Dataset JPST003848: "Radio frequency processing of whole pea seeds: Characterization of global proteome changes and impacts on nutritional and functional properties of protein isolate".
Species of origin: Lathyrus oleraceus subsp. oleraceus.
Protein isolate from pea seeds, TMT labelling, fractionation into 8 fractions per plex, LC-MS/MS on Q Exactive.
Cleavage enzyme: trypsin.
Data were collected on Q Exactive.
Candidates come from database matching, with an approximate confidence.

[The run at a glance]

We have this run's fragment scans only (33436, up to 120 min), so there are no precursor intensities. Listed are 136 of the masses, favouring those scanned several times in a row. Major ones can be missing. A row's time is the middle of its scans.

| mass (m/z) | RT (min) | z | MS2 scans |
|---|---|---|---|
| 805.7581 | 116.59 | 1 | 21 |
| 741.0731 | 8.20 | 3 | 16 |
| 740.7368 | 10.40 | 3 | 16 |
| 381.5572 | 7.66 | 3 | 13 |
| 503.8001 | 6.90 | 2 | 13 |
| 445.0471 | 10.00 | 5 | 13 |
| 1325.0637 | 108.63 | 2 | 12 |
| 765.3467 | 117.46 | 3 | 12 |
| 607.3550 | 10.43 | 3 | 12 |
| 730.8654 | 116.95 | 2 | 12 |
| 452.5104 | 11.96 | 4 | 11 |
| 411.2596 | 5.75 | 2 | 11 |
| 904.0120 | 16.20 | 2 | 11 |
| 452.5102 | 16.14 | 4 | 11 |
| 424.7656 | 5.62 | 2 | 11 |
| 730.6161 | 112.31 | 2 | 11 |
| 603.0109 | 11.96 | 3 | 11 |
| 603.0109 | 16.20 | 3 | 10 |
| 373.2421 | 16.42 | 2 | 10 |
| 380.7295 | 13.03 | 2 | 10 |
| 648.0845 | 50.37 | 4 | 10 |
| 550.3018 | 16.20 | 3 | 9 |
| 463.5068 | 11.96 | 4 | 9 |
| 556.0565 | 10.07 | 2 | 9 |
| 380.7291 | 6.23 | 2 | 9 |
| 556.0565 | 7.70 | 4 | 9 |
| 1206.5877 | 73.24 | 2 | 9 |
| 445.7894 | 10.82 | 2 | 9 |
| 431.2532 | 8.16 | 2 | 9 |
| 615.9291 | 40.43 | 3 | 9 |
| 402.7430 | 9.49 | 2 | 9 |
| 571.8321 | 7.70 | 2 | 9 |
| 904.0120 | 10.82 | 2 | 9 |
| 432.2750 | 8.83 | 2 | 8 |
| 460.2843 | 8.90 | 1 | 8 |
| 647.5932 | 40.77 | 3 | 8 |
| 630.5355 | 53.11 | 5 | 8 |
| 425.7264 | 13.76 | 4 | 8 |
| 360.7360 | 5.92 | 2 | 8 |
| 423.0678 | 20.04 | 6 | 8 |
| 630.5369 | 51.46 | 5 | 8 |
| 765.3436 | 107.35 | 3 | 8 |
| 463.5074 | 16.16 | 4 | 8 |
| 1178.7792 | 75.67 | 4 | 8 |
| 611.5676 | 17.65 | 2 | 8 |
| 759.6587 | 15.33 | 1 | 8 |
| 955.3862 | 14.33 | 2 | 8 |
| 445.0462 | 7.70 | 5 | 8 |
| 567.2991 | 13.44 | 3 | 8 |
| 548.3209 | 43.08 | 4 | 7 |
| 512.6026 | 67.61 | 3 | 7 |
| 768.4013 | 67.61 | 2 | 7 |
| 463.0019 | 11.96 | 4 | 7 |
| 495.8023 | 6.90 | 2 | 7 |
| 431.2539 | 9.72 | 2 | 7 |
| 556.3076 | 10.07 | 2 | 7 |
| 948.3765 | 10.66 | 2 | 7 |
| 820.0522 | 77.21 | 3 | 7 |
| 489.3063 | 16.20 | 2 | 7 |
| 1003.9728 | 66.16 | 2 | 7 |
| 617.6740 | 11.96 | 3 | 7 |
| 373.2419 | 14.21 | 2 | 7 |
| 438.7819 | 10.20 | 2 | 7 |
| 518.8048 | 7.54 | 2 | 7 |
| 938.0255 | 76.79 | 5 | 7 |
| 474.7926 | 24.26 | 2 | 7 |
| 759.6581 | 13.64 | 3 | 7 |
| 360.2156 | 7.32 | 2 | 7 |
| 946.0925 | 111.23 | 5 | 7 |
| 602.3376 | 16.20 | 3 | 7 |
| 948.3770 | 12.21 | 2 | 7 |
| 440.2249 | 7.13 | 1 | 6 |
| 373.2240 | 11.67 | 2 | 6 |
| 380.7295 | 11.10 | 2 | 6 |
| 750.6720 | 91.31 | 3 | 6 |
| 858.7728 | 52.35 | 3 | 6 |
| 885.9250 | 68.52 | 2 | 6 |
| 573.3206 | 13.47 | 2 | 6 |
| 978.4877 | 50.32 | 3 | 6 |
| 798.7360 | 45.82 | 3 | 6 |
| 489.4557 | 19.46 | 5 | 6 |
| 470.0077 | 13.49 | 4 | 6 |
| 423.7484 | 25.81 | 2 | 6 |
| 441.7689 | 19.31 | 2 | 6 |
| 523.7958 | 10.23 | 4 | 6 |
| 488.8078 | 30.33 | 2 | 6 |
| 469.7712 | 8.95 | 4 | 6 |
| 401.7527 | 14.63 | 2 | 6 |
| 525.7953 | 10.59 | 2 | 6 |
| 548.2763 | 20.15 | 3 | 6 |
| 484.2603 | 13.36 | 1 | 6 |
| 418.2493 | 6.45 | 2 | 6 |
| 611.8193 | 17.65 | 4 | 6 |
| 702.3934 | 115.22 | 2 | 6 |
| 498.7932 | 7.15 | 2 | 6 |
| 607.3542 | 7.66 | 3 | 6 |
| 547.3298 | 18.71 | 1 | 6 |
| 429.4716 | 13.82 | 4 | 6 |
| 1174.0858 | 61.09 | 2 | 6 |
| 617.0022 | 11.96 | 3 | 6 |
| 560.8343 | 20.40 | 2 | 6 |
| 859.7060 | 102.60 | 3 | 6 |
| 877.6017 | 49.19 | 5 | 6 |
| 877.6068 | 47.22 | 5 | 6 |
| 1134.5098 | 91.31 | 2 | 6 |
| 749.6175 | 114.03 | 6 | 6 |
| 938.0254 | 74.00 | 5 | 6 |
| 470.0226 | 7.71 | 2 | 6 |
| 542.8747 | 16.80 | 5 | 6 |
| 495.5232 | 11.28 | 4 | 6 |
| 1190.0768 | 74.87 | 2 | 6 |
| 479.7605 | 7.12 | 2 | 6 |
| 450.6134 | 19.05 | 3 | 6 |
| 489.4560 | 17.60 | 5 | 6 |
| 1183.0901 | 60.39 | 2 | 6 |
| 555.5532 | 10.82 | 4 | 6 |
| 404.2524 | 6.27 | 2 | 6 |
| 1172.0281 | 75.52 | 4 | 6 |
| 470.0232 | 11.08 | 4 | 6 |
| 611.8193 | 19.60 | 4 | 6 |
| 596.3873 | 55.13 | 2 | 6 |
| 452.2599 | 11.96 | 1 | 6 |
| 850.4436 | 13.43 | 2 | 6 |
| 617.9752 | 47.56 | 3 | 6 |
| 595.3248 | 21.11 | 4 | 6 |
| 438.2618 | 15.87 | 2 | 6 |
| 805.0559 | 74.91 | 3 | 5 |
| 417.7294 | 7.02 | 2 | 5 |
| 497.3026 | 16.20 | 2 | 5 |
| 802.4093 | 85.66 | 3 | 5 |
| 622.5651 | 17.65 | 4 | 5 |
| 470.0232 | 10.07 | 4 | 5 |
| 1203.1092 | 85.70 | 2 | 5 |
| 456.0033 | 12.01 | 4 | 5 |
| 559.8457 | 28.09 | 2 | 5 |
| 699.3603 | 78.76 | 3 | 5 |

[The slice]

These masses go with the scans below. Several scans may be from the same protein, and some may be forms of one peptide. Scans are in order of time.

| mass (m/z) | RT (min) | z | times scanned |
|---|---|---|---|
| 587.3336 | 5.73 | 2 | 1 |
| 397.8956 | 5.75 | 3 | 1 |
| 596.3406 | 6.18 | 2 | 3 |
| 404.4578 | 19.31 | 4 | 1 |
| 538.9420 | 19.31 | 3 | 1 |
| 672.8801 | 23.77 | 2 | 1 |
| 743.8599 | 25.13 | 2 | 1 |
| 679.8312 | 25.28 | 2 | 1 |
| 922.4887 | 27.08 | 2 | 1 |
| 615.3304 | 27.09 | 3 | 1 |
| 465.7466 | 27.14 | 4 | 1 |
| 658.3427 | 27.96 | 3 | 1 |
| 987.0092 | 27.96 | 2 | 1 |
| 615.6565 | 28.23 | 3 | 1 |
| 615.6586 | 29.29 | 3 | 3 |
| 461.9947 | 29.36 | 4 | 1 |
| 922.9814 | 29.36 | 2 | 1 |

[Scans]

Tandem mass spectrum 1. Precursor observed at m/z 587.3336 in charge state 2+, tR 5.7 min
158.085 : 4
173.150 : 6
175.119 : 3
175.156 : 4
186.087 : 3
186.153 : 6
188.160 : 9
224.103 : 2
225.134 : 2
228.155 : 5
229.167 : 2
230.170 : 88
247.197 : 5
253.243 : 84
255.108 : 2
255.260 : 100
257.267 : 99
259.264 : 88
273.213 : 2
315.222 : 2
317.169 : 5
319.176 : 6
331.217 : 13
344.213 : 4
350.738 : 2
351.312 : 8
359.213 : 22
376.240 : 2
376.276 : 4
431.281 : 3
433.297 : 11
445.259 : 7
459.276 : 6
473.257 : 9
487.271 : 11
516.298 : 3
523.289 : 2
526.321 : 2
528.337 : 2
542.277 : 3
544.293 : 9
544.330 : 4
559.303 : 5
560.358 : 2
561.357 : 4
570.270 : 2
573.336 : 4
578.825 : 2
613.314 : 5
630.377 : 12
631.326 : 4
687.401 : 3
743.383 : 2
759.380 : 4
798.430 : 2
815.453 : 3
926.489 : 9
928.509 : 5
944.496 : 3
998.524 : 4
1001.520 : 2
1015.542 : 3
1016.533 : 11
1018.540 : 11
Proposed sequence: (+229.16)-EQGS(-18.01)QGK(+229.16) (75%)
Protein: Convicilin (cvc, Q9M3X6), if the peptide is right
Marked peaks: 230.17 whole tag, 331.22 a1, 359.21 b1, 376.28 y1, 433.30 y2, 459.28 a2, 487.27 b2, 516.30 a3, 544.29 b3, 544.33 y3-NH3, 561.36 y3, 578.83 parent-NH3++, 613.31 b4, 630.38 y4, 687.40 y5, 798.43 y6-NH3, 815.45 y6

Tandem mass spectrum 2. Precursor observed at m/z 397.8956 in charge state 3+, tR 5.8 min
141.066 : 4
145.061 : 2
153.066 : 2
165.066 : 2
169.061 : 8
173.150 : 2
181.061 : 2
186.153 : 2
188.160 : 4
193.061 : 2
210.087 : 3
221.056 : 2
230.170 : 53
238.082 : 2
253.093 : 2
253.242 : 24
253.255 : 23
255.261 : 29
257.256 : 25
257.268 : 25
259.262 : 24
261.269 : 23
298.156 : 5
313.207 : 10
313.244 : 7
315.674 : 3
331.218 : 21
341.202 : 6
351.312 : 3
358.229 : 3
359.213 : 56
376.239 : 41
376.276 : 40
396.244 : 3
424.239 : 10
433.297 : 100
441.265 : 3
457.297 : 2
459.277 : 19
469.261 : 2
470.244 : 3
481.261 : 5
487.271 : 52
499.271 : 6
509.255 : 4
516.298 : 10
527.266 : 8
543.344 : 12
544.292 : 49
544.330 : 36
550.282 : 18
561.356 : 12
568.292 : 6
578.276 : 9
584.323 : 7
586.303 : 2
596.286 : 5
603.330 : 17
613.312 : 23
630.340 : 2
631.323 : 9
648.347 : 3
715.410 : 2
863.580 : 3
Proposed sequence: (+229.16)-EQGSQGK(+229.16) (99%)
Protein: Convicilin (cvc, Q9M3X6)
Marked peaks: 145.06 int. GS, 230.17 whole tag, 331.22 a1, 359.21 b1, 376.28 y1, 433.30 y2, 459.28 a2, 469.26 b2-H2O, 470.24 b2-NH3, 487.27 b2, 516.30 a3, 527.27 b3-NH3, 543.34 y3-H2O, 544.29 b3, 544.33 y3-NH3, 561.36 y3, 603.33 a4, 613.31 b4-H2O, 631.32 b4

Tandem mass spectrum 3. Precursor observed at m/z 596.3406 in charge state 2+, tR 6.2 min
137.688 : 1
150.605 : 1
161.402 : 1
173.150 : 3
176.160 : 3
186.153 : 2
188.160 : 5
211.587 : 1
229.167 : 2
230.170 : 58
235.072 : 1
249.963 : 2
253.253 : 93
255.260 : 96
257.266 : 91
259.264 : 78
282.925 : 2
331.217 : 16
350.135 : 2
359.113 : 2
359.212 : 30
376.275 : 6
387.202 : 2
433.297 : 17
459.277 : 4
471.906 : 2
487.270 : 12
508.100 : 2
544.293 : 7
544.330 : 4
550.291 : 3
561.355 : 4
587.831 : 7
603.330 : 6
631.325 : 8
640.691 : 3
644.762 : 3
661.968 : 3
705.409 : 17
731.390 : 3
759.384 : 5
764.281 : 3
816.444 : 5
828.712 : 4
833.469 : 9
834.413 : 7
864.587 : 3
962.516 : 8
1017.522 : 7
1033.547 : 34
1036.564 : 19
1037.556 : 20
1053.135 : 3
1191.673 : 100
Same neutral mass as scan 2, in a different charge state and at about the same time. Shared peaks include that scan's b1, b2, b3, b4, y1, y2 and y3.
Proposed sequence: (+229.16)-EQGSQGK(+229.16) (99%)
Protein: Convicilin (cvc, Q9M3X6)
Marked peaks: 230.17 whole tag, 331.22 a1, 359.21 b1, 376.28 y1, 433.30 y2, 459.28 a2, 487.27 b2, 544.29 b3, 544.33 y3-NH3, 561.36 y3, 587.83 parent-NH3++, 603.33 a4, 631.33 b4, 705.41 y5, 731.39 a5, 759.38 b5, 816.44 y6-NH3, 833.47 y6, 1191.67 parent

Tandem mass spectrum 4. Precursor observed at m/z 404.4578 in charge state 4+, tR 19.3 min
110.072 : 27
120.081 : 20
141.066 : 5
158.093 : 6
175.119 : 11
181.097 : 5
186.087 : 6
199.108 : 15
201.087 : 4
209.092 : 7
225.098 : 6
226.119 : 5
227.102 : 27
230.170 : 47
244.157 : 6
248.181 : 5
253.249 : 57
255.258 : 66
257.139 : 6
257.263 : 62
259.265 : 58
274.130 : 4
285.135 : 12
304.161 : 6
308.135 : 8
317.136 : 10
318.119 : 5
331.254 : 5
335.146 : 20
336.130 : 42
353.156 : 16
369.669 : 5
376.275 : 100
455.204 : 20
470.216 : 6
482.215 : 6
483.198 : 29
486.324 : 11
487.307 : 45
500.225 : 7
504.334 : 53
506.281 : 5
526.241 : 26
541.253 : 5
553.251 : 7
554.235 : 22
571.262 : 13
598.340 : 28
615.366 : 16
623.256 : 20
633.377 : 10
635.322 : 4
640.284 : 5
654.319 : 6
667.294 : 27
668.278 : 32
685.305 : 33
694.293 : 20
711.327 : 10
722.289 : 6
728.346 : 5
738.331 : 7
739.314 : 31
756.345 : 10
Proposed sequence: QSHFANAEPEQK(+229.16) (99%)
Protein: Convicilin (cvc, Q9M3X6)
Marked peaks: 110.07 immonium H, 120.08 immonium F, 158.09 int. AN-CO, 186.09 int. AN, 199.11 int. EP-CO, 201.09 int. AE, 209.09 int. EP-H2O, 225.10 int. SH, 227.10 int. EP, 230.17 whole tag, 244.16 y2-NH3++, 257.14 int. HF-CO, 285.14 int. HF, 335.15 b3-H2O, 336.13 b3-NH3, 353.16 b3, 369.67 b7-H2O++, 376.28 y1, 470.22 int. HFAN, 482.22 b4-H2O, 483.20 b4-NH3, 486.32 y2-H2O, 487.31 y2-NH3, 500.23 b4, 504.33 y2, 553.25 b5-H2O, 554.24 b5-NH3, 571.26 b5, 615.37 y3-H2O, 633.38 y3, 667.29 b6-H2O, 668.28 b6-NH3, 685.31 b6, 728.35 a7, 738.33 b7-H2O, 739.31 b7-NH3, 756.35 b7

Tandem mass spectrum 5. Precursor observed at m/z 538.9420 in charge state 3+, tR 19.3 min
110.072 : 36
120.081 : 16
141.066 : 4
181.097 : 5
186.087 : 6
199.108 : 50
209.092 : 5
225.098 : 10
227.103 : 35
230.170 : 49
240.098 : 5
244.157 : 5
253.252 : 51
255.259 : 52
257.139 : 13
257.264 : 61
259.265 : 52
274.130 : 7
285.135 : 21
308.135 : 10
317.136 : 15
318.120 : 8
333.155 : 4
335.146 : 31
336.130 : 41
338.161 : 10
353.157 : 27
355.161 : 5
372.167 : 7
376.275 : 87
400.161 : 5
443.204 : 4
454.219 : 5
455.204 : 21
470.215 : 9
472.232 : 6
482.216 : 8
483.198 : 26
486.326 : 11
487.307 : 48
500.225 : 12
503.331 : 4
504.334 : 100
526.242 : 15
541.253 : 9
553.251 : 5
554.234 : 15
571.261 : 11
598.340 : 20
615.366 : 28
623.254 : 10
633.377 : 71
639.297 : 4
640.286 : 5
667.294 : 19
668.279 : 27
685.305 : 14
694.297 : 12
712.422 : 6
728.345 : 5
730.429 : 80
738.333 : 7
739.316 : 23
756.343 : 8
The same neutral mass as scan 4, at another charge and at about the same time. Shared peaks include that scan's b3, b4, b5, b6, b7, y1, y2 and y3.
Proposed sequence: QSHFANAEPEQK(+229.16) (99%)
Protein: Convicilin (cvc, Q9M3X6)
Marked peaks: 110.07 immonium H, 120.08 immonium F, 186.09 int. AN, 199.11 int. EP-CO, 209.09 int. EP-H2O, 225.10 int. SH, 227.10 int. EP, 230.17 whole tag, 244.16 y2-NH3++, 257.14 int. HF-CO, 285.14 int. HF, 333.16 int. FAN, 335.15 b3-H2O, 336.13 b3-NH3, 353.16 b3, 355.16 int. PEQ, 372.17 int. SHF, 376.28 y1, 443.20 int. SHFA, 470.22 int. HFAN, 472.23 a4, 482.22 b4-H2O, 483.20 b4-NH3, 486.33 y2-H2O, 487.31 y2-NH3, 500.23 b4, 504.33 y2, 553.25 b5-H2O, 554.23 b5-NH3, 571.26 b5, 615.37 y3-H2O, 633.38 y3, 667.29 b6-H2O, 668.28 b6-NH3, 685.31 b6, 712.42 y4-H2O, 728.35 a7, 730.43 y4, 738.33 b7-H2O, 739.32 b7-NH3, 756.34 b7

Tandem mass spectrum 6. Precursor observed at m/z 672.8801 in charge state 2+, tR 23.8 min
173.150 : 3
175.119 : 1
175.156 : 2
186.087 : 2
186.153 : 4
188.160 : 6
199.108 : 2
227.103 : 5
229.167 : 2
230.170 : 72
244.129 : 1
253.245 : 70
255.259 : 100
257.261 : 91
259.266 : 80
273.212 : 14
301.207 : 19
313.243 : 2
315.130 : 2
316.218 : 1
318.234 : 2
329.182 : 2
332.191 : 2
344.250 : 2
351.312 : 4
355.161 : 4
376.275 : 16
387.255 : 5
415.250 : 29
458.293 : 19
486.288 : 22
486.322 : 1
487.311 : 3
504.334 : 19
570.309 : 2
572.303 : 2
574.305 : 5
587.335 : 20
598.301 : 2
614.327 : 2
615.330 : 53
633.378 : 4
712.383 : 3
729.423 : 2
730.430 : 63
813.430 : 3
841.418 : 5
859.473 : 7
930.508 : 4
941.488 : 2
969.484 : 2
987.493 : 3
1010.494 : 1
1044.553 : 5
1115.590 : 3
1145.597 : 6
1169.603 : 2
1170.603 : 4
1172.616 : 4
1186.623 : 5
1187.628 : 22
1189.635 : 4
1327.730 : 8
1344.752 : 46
Relative to scan 4, this peptide measures about 270.06 Da lighter. Recurring here: that scan's y1, y2 and y3. Moved by the same mass: that scan's b5 to 301.21 (b1 here), b6 to 415.25 (b2 here), b7 to 486.29 (b3 here).
Proposed sequence: (+229.16)-ANAEPEQK(+229.16) (99%)
Protein: Convicilin (cvc, Q9M3X6)
Marked peaks: 230.17 whole tag, 273.21 a1, 301.21 b1, 315.13 int. NAE, 355.16 int. PEQ, 376.28 y1, 387.26 a2, 415.25 b2, 458.29 a3, 486.29 b3, 486.32 y2-H2O, 487.31 y2-NH3, 504.33 y2, 587.34 a4, 598.30 b4-NH3, 615.33 b4, 633.38 y3, 712.38 b5, 730.43 y4, 813.43 a6, 841.42 b6, 859.47 y5, 930.51 y6, 941.49 a7, 969.48 b7, 1044.55 y7, 1344.75 parent

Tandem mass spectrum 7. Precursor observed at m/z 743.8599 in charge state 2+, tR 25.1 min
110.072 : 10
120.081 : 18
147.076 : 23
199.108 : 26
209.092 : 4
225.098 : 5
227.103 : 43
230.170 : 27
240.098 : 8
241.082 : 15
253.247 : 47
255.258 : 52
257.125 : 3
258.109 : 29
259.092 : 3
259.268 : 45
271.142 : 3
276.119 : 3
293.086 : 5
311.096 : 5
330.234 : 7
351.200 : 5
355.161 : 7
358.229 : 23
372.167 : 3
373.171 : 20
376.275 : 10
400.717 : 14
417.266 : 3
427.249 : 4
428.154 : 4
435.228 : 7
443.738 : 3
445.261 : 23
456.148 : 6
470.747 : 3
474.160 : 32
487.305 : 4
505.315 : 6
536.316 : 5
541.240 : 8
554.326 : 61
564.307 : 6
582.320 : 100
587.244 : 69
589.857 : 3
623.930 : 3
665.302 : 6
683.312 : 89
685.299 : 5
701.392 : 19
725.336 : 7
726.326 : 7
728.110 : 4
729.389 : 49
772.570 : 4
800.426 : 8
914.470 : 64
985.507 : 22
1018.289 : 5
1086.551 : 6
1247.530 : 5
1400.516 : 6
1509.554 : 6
Proposed sequence: (+229.16)-QSHFANAEPEQ (99%)
Protein: Convicilin (cvc, Q9M3X6)
Marked peaks: 110.07 immonium H, 120.08 immonium F, 147.08 y1, 199.11 int. EP-CO, 209.09 int. EP-H2O, 225.10 int. SH, 227.10 int. EP, 230.17 whole tag, 257.13 int. ANA, 258.11 y2-H2O, 259.09 y2-NH3, 276.12 y2, 330.23 a1, 355.16 y3-H2O, 358.23 b1, 372.17 int. SHF, 373.17 y3, 400.72 b5++, 417.27 a2, 427.25 b2-H2O, 445.26 b2, 554.33 a3, 564.31 b3-H2O, 582.32 b3, 701.39 a4, 729.39 b4, 800.43 b5, 914.47 b6, 985.51 b7

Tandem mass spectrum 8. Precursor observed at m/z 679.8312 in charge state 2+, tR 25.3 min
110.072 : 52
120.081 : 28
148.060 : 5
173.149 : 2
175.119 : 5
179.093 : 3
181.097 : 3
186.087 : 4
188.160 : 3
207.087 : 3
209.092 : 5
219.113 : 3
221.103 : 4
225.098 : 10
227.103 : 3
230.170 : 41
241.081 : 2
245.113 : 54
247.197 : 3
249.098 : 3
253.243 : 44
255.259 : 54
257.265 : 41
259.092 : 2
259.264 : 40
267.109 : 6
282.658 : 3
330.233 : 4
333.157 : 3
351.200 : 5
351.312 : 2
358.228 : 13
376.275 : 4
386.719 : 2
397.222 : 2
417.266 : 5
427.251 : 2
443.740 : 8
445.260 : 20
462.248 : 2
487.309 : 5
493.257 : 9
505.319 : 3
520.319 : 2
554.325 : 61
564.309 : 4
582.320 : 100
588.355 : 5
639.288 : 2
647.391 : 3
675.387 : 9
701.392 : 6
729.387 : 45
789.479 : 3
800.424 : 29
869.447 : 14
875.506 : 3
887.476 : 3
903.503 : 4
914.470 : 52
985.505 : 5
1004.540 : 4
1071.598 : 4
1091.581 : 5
Relative to scan 7, this peptide measures about 128.06 Da lighter. Recurring here: scan 7's b1, b2, b3, b4, b5, b6 and b7. Moved by the same mass: scan 7's y2 to 148.06 (y1 here), y3 to 245.11 (y2 here).
Proposed sequence: (+229.16)-QSHFANAEPE (99%)
Protein: Convicilin (cvc, Q9M3X6)
Marked peaks: 110.07 immonium H, 120.08 immonium F, 148.06 y1, 186.09 int. AN, 207.09 int. SH-H2O, 219.11 int. FA, 225.10 int. SH, 227.10 y2-H2O, 230.17 whole tag, 245.11 y2, 330.23 a1, 333.16 int. FAN, 358.23 b1, 417.27 a2, 427.25 b2-H2O, 445.26 b2, 493.26 b7++, 554.33 a3, 564.31 b3-H2O, 582.32 b3, 701.39 a4, 729.39 b4, 800.42 b5, 914.47 b6, 985.51 b7

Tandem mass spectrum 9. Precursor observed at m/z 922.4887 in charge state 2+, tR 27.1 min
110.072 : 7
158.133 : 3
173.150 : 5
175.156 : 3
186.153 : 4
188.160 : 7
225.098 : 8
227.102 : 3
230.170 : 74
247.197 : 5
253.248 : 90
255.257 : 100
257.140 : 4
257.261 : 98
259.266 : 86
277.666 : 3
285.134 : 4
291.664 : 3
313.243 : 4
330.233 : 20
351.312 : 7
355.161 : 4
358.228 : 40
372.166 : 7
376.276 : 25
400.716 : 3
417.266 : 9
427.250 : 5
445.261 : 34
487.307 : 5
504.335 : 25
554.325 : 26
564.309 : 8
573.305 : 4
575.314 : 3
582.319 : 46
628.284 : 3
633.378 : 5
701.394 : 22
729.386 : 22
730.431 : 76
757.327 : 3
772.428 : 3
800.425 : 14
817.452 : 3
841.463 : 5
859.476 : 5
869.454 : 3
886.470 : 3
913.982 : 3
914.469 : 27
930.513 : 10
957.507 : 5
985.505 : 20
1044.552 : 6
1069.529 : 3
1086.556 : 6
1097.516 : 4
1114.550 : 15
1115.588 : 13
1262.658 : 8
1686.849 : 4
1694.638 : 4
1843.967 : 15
Compared with scan 5, this peptide measures about 229.16 Da heavier. The peaks in common include scan 5's y1, y2, y3 and y4. Shifted by that mass: that scan's b3 to 582.32, b4 to 729.39, b5 to 800.43, b6 to 914.47, b7 to 985.51.
Proposed sequence: (+229.16)-QSHFANAEPEQK(+229.16) (99%)
Protein: Convicilin (cvc, Q9M3X6)
Marked peaks: 110.07 immonium H, 225.10 int. SH, 227.10 int. EP, 230.17 whole tag, 257.14 int. HF-CO, 285.13 int. HF, 330.23 a1, 355.16 int. PEQ, 358.23 b1, 372.17 int. SHF, 376.28 y1, 417.27 a2, 427.25 b2-H2O, 445.26 b2, 487.31 y2-NH3, 504.34 y2, 554.33 a3, 564.31 b3-H2O, 582.32 b3, 633.38 y3, 701.39 a4, 729.39 b4, 730.43 y4, 772.43 a5, 800.43 b5, 841.46 y5-H2O, 859.48 y5, 886.47 a6, 913.98 parent-NH3++, 914.47 b6, 930.51 y6, 957.51 a7, 985.51 b7, 1044.55 y7, 1086.56 a8, 1097.52 b8-NH3, 1114.55 b8, 1115.59 y8, 1262.66 y9, 1843.97 parent

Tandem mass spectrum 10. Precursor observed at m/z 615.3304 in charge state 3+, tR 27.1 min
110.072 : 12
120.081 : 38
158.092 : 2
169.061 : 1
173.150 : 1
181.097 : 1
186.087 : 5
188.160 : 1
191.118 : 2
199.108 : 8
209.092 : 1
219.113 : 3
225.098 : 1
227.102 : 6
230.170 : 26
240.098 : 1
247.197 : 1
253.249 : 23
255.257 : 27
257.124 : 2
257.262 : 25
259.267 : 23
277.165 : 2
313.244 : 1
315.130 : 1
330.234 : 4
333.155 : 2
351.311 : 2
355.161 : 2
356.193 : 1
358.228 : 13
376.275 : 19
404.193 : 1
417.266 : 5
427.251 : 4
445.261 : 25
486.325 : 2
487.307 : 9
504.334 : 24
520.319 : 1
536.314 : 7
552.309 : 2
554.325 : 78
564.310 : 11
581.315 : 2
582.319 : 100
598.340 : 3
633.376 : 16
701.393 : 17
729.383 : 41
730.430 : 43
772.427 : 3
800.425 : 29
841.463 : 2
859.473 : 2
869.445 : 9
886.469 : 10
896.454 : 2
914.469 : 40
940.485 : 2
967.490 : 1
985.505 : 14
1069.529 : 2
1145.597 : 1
The same neutral mass as scan 9, at another charge and at about the same time. Shared peaks include scan 9's b5, b6, b7, y1, y2, y3, y4 and y5.
Proposed sequence: (+229.16)-QSHFANAEPEQK(+229.16) (99%)
Protein: Convicilin (cvc, Q9M3X6)
Marked peaks: 110.07 immonium H, 120.08 immonium F, 158.09 int. AN-CO, 186.09 int. AN, 191.12 int. FA-CO, 199.11 int. EP-CO, 209.09 int. EP-H2O, 219.11 int. FA, 225.10 int. SH, 227.10 int. EP, 230.17 whole tag, 257.12 int. ANA, 315.13 int. NAE, 330.23 a1, 333.16 int. FAN, 355.16 int. PEQ, 356.19 b4-H2O++, 358.23 b1, 376.28 y1, 404.19 int. FANA, 417.27 a2, 427.25 b2-H2O, 445.26 b2, 486.33 y2-H2O, 487.31 y2-NH3, 504.33 y2, 554.33 a3, 564.31 b3-H2O, 582.32 b3, 633.38 y3, 701.39 a4, 729.38 b4, 730.43 y4, 772.43 a5, 800.43 b5, 841.46 y5-H2O, 859.47 y5, 886.47 a6, 896.45 b6-H2O, 914.47 b6, 967.49 b7-H2O, 985.51 b7

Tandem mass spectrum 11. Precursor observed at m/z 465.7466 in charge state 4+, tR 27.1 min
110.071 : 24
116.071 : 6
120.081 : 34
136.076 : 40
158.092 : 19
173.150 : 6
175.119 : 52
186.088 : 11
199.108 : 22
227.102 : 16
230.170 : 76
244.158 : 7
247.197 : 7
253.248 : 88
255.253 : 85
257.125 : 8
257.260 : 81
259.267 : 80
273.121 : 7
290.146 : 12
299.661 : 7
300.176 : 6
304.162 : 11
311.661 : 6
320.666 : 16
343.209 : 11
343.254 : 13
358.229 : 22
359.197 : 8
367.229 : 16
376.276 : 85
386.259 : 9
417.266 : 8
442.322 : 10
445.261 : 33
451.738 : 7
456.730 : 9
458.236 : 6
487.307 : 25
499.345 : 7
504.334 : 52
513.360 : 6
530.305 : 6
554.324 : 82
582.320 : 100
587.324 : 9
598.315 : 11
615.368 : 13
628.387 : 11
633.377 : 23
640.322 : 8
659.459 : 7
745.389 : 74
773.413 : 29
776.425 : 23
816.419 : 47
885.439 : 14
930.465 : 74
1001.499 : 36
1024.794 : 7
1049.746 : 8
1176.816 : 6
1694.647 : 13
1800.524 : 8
Compared with scan 10, the neutral mass is about 15.99 Da heavier. Shared peaks include that scan's b1, b2, y1, y2 and y3. Moved by the same mass: scan 10's b3 to 598.32, b5 to 816.42, b6 to 930.47, b7 to 1001.50.
Proposed sequence: (+229.16)-QSH(+15.99)FANAEPEQK(+229.16) (85%)
Protein: Convicilin (cvc, Q9M3X6)
Marked peaks: 110.07 immonium H, 120.08 immonium F, 230.17 whole tag, 244.16 y2-NH3++, 257.13 int. ANA, 299.66 b3++, 358.23 b1, 376.28 y1, 417.27 a2, 445.26 b2, 456.73 b6-H2O++, 487.31 y2-NH3, 504.33 y2, 598.32 b3, 615.37 y3-H2O, 633.38 y3, 745.39 b4, 816.42 b5, 930.47 b6, 1001.50 b7

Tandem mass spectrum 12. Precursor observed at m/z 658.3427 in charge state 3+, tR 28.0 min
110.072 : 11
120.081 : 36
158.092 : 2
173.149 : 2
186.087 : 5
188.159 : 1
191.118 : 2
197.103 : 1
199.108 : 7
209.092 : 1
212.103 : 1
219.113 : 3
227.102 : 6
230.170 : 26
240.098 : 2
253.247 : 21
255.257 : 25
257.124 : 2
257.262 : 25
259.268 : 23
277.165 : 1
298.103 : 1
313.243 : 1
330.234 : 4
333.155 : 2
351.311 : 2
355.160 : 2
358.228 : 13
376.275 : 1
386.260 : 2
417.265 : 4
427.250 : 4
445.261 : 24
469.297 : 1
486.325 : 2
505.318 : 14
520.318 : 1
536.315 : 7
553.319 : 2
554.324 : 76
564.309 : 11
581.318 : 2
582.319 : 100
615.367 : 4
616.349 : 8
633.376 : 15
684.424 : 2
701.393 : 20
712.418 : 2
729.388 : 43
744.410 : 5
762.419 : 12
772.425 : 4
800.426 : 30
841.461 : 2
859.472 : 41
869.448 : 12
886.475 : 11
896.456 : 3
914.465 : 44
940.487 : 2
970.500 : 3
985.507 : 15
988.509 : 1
Against scan 10, the neutral mass is about 129.04 Da heavier. The peaks in common include that scan's b1, b2, b3, b4, b5, b6 and b7. Moved by the same mass: scan 10's y1 to 505.32 (y2 here), y2 to 633.38 (y3 here), y3 to 762.42 (y4 here), y4 to 859.47 (y5 here), y5 to 988.51 (y6 here).
Proposed sequence: (+229.16)-QSHFANAEPEQK(+229.16)E (99%)
Protein: Convicilin (cvc, Q9M3X6)
Marked peaks: 110.07 immonium H, 120.08 immonium F, 158.09 int. AN-CO, 186.09 int. AN, 191.12 int. FA-CO, 199.11 int. EP-CO, 209.09 int. EP-H2O, 219.11 int. FA, 227.10 int. EP, 230.17 whole tag, 257.12 int. ANA, 330.23 a1, 333.16 int. FAN, 355.16 int. PEQ, 358.23 b1, 417.27 a2, 427.25 b2-H2O, 445.26 b2, 486.33 int. QK(+229.16), 505.32 y2, 554.32 a3, 564.31 b3-H2O, 582.32 b3, 615.37 y3-H2O, 616.35 y3-NH3, 633.38 y3, 701.39 a4, 712.42 int. PEQK(+229.16), 729.39 b4, 744.41 y4-H2O, 762.42 y4, 772.43 a5, 800.43 b5, 841.46 y5-H2O, 859.47 y5, 886.48 a6, 896.46 b6-H2O, 914.47 b6, 970.50 y6-H2O, 985.51 b7, 988.51 y6

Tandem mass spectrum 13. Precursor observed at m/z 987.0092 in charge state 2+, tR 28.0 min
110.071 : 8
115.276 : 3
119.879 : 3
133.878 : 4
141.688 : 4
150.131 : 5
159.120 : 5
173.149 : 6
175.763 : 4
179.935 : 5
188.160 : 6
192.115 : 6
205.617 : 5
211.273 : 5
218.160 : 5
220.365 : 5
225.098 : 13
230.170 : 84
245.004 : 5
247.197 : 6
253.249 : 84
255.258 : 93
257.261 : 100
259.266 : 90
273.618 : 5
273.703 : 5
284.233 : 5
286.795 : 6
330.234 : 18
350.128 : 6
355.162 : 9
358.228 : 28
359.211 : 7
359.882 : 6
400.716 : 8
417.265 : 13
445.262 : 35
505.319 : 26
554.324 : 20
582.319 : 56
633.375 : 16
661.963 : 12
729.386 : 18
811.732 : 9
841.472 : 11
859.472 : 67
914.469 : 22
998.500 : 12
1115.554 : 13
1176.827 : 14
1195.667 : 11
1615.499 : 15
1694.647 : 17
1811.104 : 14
Same neutral mass as scan 12, at another charge and at about the same time. Recurring here: scan 12's b1, b2, b3, b4, b6, y2, y3 and y5.
Proposed sequence: (+229.16)-QSHFANAEPEQK(+229.16)E (99%)
Protein: Convicilin (cvc, Q9M3X6)
Marked peaks: 110.07 immonium H, 230.17 whole tag, 330.23 a1, 355.16 int. PEQ, 358.23 b1, 417.27 a2, 445.26 b2, 505.32 y2, 554.32 a3, 582.32 b3, 633.38 y3, 729.39 b4, 859.47 y5, 914.47 b6

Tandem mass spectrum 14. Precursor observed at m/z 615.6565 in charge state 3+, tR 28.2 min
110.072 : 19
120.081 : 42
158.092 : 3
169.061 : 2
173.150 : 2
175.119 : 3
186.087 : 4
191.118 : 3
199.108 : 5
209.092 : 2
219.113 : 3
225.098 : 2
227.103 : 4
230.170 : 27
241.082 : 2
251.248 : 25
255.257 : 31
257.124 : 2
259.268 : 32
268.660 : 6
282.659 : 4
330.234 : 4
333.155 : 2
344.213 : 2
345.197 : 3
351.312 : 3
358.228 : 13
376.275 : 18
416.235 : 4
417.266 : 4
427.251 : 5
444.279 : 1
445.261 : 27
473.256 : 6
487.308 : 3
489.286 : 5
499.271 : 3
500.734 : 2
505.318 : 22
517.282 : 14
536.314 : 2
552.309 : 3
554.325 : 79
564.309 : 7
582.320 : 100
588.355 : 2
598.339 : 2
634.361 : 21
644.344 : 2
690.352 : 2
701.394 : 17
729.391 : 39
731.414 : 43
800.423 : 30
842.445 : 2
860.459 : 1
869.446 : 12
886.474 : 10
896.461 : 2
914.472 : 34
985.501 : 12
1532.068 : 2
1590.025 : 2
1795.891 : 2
Compared with scan 10, the neutral mass is about 0.98 Da heavier. Recurring here: that scan's b1, b2, b3, b4, b5, b6, b7 and y1. Moved by the same mass: that scan's y2 to 505.32, y3 to 634.36, y4 to 731.41, y5 to 860.46.
Proposed sequence: (+229.16)-QSHFANAEPEQ(+0.98)K(+229.16) (99%)
Protein: Convicilin (cvc, Q9M3X6)
Marked peaks: 110.07 immonium H, 120.08 immonium F, 158.09 int. AN-CO, 186.09 int. AN, 191.12 int. FA-CO, 199.11 int. EP-CO, 209.09 int. EP-H2O, 219.11 int. FA, 225.10 int. SH, 227.10 int. EP, 230.17 whole tag, 257.12 int. ANA, 282.66 b3-H2O++, 330.23 a1, 333.16 int. FAN, 358.23 b1, 376.28 y1, 417.27 a2, 427.25 b2-H2O, 445.26 b2, 487.31 y2-H2O, 505.32 y2, 554.33 a3, 564.31 b3-H2O, 582.32 b3, 634.36 y3, 701.39 a4, 729.39 b4, 731.41 y4, 800.42 b5, 842.45 y5-H2O, 860.46 y5, 886.47 a6, 896.46 b6-H2O, 914.47 b6, 985.50 b7

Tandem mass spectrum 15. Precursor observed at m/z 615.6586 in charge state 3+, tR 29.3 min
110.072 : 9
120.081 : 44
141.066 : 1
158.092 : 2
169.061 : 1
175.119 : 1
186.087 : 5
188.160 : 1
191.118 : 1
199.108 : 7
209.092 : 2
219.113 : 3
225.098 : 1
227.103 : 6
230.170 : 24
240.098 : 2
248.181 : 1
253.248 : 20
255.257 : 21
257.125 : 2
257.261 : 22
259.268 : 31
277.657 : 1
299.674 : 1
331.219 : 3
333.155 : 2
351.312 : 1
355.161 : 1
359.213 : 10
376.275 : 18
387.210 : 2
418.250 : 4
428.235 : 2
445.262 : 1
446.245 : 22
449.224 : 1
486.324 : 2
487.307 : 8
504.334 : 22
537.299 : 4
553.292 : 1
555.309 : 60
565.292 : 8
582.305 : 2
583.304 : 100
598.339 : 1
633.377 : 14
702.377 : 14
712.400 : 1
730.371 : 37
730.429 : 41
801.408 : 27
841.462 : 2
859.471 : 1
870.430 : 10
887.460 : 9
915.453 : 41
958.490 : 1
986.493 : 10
Compared with scan 10, the neutral mass is about 0.98 Da heavier. The peaks in common include scan 10's y1, y2, y3, y4 and y5. Shifted by that mass: scan 10's b1 to 359.21, b2 to 446.25, b3 to 583.30, b4 to 730.37, b5 to 801.41.
Proposed sequence: (+229.16)-Q(+0.98)SHFANAEPEQK(+229.16) (99%)
Protein: Convicilin (cvc, Q9M3X6)
Marked peaks: 110.07 immonium H, 120.08 immonium F, 158.09 int. AN-CO, 186.09 int. AN, 191.12 int. FA-CO, 199.11 int. EP-CO, 209.09 int. EP-H2O, 219.11 int. FA, 225.10 int. SH, 227.10 int. EP, 230.17 whole tag, 257.13 int. ANA, 331.22 a1, 333.16 int. FAN, 355.16 int. PEQ, 359.21 b1, 376.28 y1, 418.25 a2, 428.24 b2-H2O, 446.25 b2, 449.22 b6-H2O++, 486.32 y2-H2O, 487.31 y2-NH3, 504.33 y2, 555.31 a3, 565.29 b3-H2O, 583.30 b3, 633.38 y3, 702.38 a4, 730.37 b4, 730.43 y4, 801.41 b5, 841.46 y5-H2O, 859.47 y5, 887.46 a6, 915.45 b6, 958.49 a7, 986.49 b7

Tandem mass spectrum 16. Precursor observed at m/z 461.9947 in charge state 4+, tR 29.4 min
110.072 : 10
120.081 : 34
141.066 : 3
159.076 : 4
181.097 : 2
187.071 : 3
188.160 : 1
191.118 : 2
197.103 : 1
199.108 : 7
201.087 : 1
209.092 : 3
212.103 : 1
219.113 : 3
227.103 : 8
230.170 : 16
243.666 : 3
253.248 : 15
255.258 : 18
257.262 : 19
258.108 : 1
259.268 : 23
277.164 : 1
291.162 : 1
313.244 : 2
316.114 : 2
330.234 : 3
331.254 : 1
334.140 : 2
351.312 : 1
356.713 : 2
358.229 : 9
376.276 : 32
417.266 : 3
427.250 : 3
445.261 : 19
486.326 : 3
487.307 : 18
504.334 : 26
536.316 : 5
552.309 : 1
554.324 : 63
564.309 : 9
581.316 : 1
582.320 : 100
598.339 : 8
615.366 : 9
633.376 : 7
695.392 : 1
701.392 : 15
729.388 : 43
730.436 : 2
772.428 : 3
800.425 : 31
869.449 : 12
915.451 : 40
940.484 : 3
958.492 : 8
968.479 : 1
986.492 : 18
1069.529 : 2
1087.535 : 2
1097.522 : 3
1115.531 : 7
Same neutral mass as scan 14, at another charge. A modification may sit on another residue here, which would move the fragments between the two sites. Recurring here: scan 14's b1, b2, b3, b4, b5 and y1.
Proposed sequence: (+229.16)-QSHFAN(+0.98)AEPEQK(+229.16) (99%)
Protein: Convicilin (cvc, Q9M3X6)
Marked peaks: 110.07 immonium H, 120.08 immonium F, 159.08 int. AN(+0.98)-CO, 187.07 int. AN(+0.98), 191.12 int. FA-CO, 199.11 int. EP-CO, 201.09 int. AE, 209.09 int. EP-H2O, 219.11 int. FA, 227.10 int. EP, 230.17 whole tag, 258.11 int. EQ, 316.11 int. N(+0.98)AE, 330.23 a1, 334.14 int. FAN(+0.98), 356.71 y4-H2O++, 358.23 b1, 376.28 y1, 417.27 a2, 427.25 b2-H2O, 445.26 b2, 486.33 y2-H2O, 487.31 y2-NH3, 504.33 y2, 554.32 a3, 564.31 b3-H2O, 582.32 b3, 615.37 y3-H2O, 633.38 y3, 701.39 a4, 729.39 b4, 730.44 y4, 772.43 a5, 800.43 b5, 915.45 b6, 958.49 a7, 968.48 b7-H2O, 986.49 b7, 1087.54 a8, 1097.52 b8-H2O, 1115.53 b8

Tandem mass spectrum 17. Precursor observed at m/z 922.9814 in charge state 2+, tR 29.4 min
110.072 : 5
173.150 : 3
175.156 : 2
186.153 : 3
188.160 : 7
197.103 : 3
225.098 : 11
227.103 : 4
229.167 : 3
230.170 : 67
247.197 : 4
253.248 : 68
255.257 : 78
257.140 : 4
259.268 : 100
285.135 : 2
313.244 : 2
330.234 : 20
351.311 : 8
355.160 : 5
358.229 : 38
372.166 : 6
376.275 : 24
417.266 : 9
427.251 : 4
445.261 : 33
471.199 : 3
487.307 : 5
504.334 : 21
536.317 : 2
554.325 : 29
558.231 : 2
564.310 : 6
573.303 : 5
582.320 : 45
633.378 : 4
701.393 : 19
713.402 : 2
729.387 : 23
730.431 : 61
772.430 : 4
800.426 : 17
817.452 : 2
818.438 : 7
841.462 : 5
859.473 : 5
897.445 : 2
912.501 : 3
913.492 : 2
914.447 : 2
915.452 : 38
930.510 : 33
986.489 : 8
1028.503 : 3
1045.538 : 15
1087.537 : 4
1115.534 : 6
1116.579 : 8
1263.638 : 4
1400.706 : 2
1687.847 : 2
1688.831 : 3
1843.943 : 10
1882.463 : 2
Same neutral mass as scan 14, at another charge. A modification may sit on another residue here, which would move the fragments between the two sites. The peaks in common include that scan's b1, b2, b3, b4, b5 and y1.
Proposed sequence: (+229.16)-QSHFAN(+0.98)AEPEQK(+229.16) (99%)
Protein: Convicilin (cvc, Q9M3X6)
Marked peaks: 110.07 immonium H, 197.10 int. SH-CO, 225.10 int. SH, 227.10 int. EP, 230.17 whole tag, 257.14 int. HF-CO, 285.14 int. HF, 330.23 a1, 355.16 int. PEQ, 358.23 b1, 372.17 int. SHF, 376.28 y1, 417.27 a2, 427.25 b2-H2O, 445.26 b2, 471.20 int. HFAN(+0.98), 487.31 y2-NH3, 504.33 y2, 554.33 a3, 564.31 b3-H2O, 582.32 b3, 633.38 y3, 701.39 a4, 713.40 y4-NH3, 729.39 b4, 730.43 y4, 772.43 a5, 800.43 b5, 841.46 y5-H2O, 859.47 y5, 897.45 b6-H2O, 912.50 y6-H2O, 913.49 y6-NH3, 915.45 b6, 930.51 y6, 986.49 b7, 1028.50 y7-NH3, 1045.54 y7, 1087.54 a8, 1115.53 b8, 1116.58 y8, 1263.64 y9, 1400.71 y10

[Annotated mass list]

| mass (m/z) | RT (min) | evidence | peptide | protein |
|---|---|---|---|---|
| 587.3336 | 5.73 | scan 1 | (+229.16)-EQGS(-18.01)QGK(+229.16) (uncertain) | cvc, if the peptide is right |
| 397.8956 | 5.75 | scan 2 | (+229.16)-EQGSQGK(+229.16) | cvc |
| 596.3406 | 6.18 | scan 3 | (+229.16)-EQGSQGK(+229.16) | cvc |
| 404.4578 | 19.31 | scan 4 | QSHFANAEPEQK(+229.16) | cvc |
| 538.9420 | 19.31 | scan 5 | QSHFANAEPEQK(+229.16) | cvc |
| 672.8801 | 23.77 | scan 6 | (+229.16)-ANAEPEQK(+229.16) | cvc |
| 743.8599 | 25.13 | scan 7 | (+229.16)-QSHFANAEPEQ | cvc |
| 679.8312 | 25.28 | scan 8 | (+229.16)-QSHFANAEPE | cvc |
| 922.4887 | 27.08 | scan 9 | (+229.16)-QSHFANAEPEQK(+229.16) | cvc |
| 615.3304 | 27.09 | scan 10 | (+229.16)-QSHFANAEPEQK(+229.16) | cvc |
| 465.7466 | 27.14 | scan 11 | (+229.16)-QSH(+15.99)FANAEPEQK(+229.16) | cvc |
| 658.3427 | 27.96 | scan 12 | (+229.16)-QSHFANAEPEQK(+229.16)E | cvc |
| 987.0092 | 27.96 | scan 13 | (+229.16)-QSHFANAEPEQK(+229.16)E | cvc |
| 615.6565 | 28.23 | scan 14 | (+229.16)-QSHFANAEPEQ(+0.98)K(+229.16) | cvc |
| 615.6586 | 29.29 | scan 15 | (+229.16)-Q(+0.98)SHFANAEPEQK(+229.16) | cvc |
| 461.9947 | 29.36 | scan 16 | (+229.16)-QSHFAN(+0.98)AEPEQK(+229.16) | cvc |
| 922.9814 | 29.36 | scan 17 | (+229.16)-QSHFAN(+0.98)AEPEQK(+229.16) | cvc |

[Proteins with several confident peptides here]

- Scans 2, 3, 4, 5, 6, 7, 8, 9, 10, 11, 12, 13, 14, 15, 16 and 17: 6 peptides of Convicilin (cvc, Q9M3X6). These scans cover residues 583-601 of its 613 residues. Scan 1 may belong here too.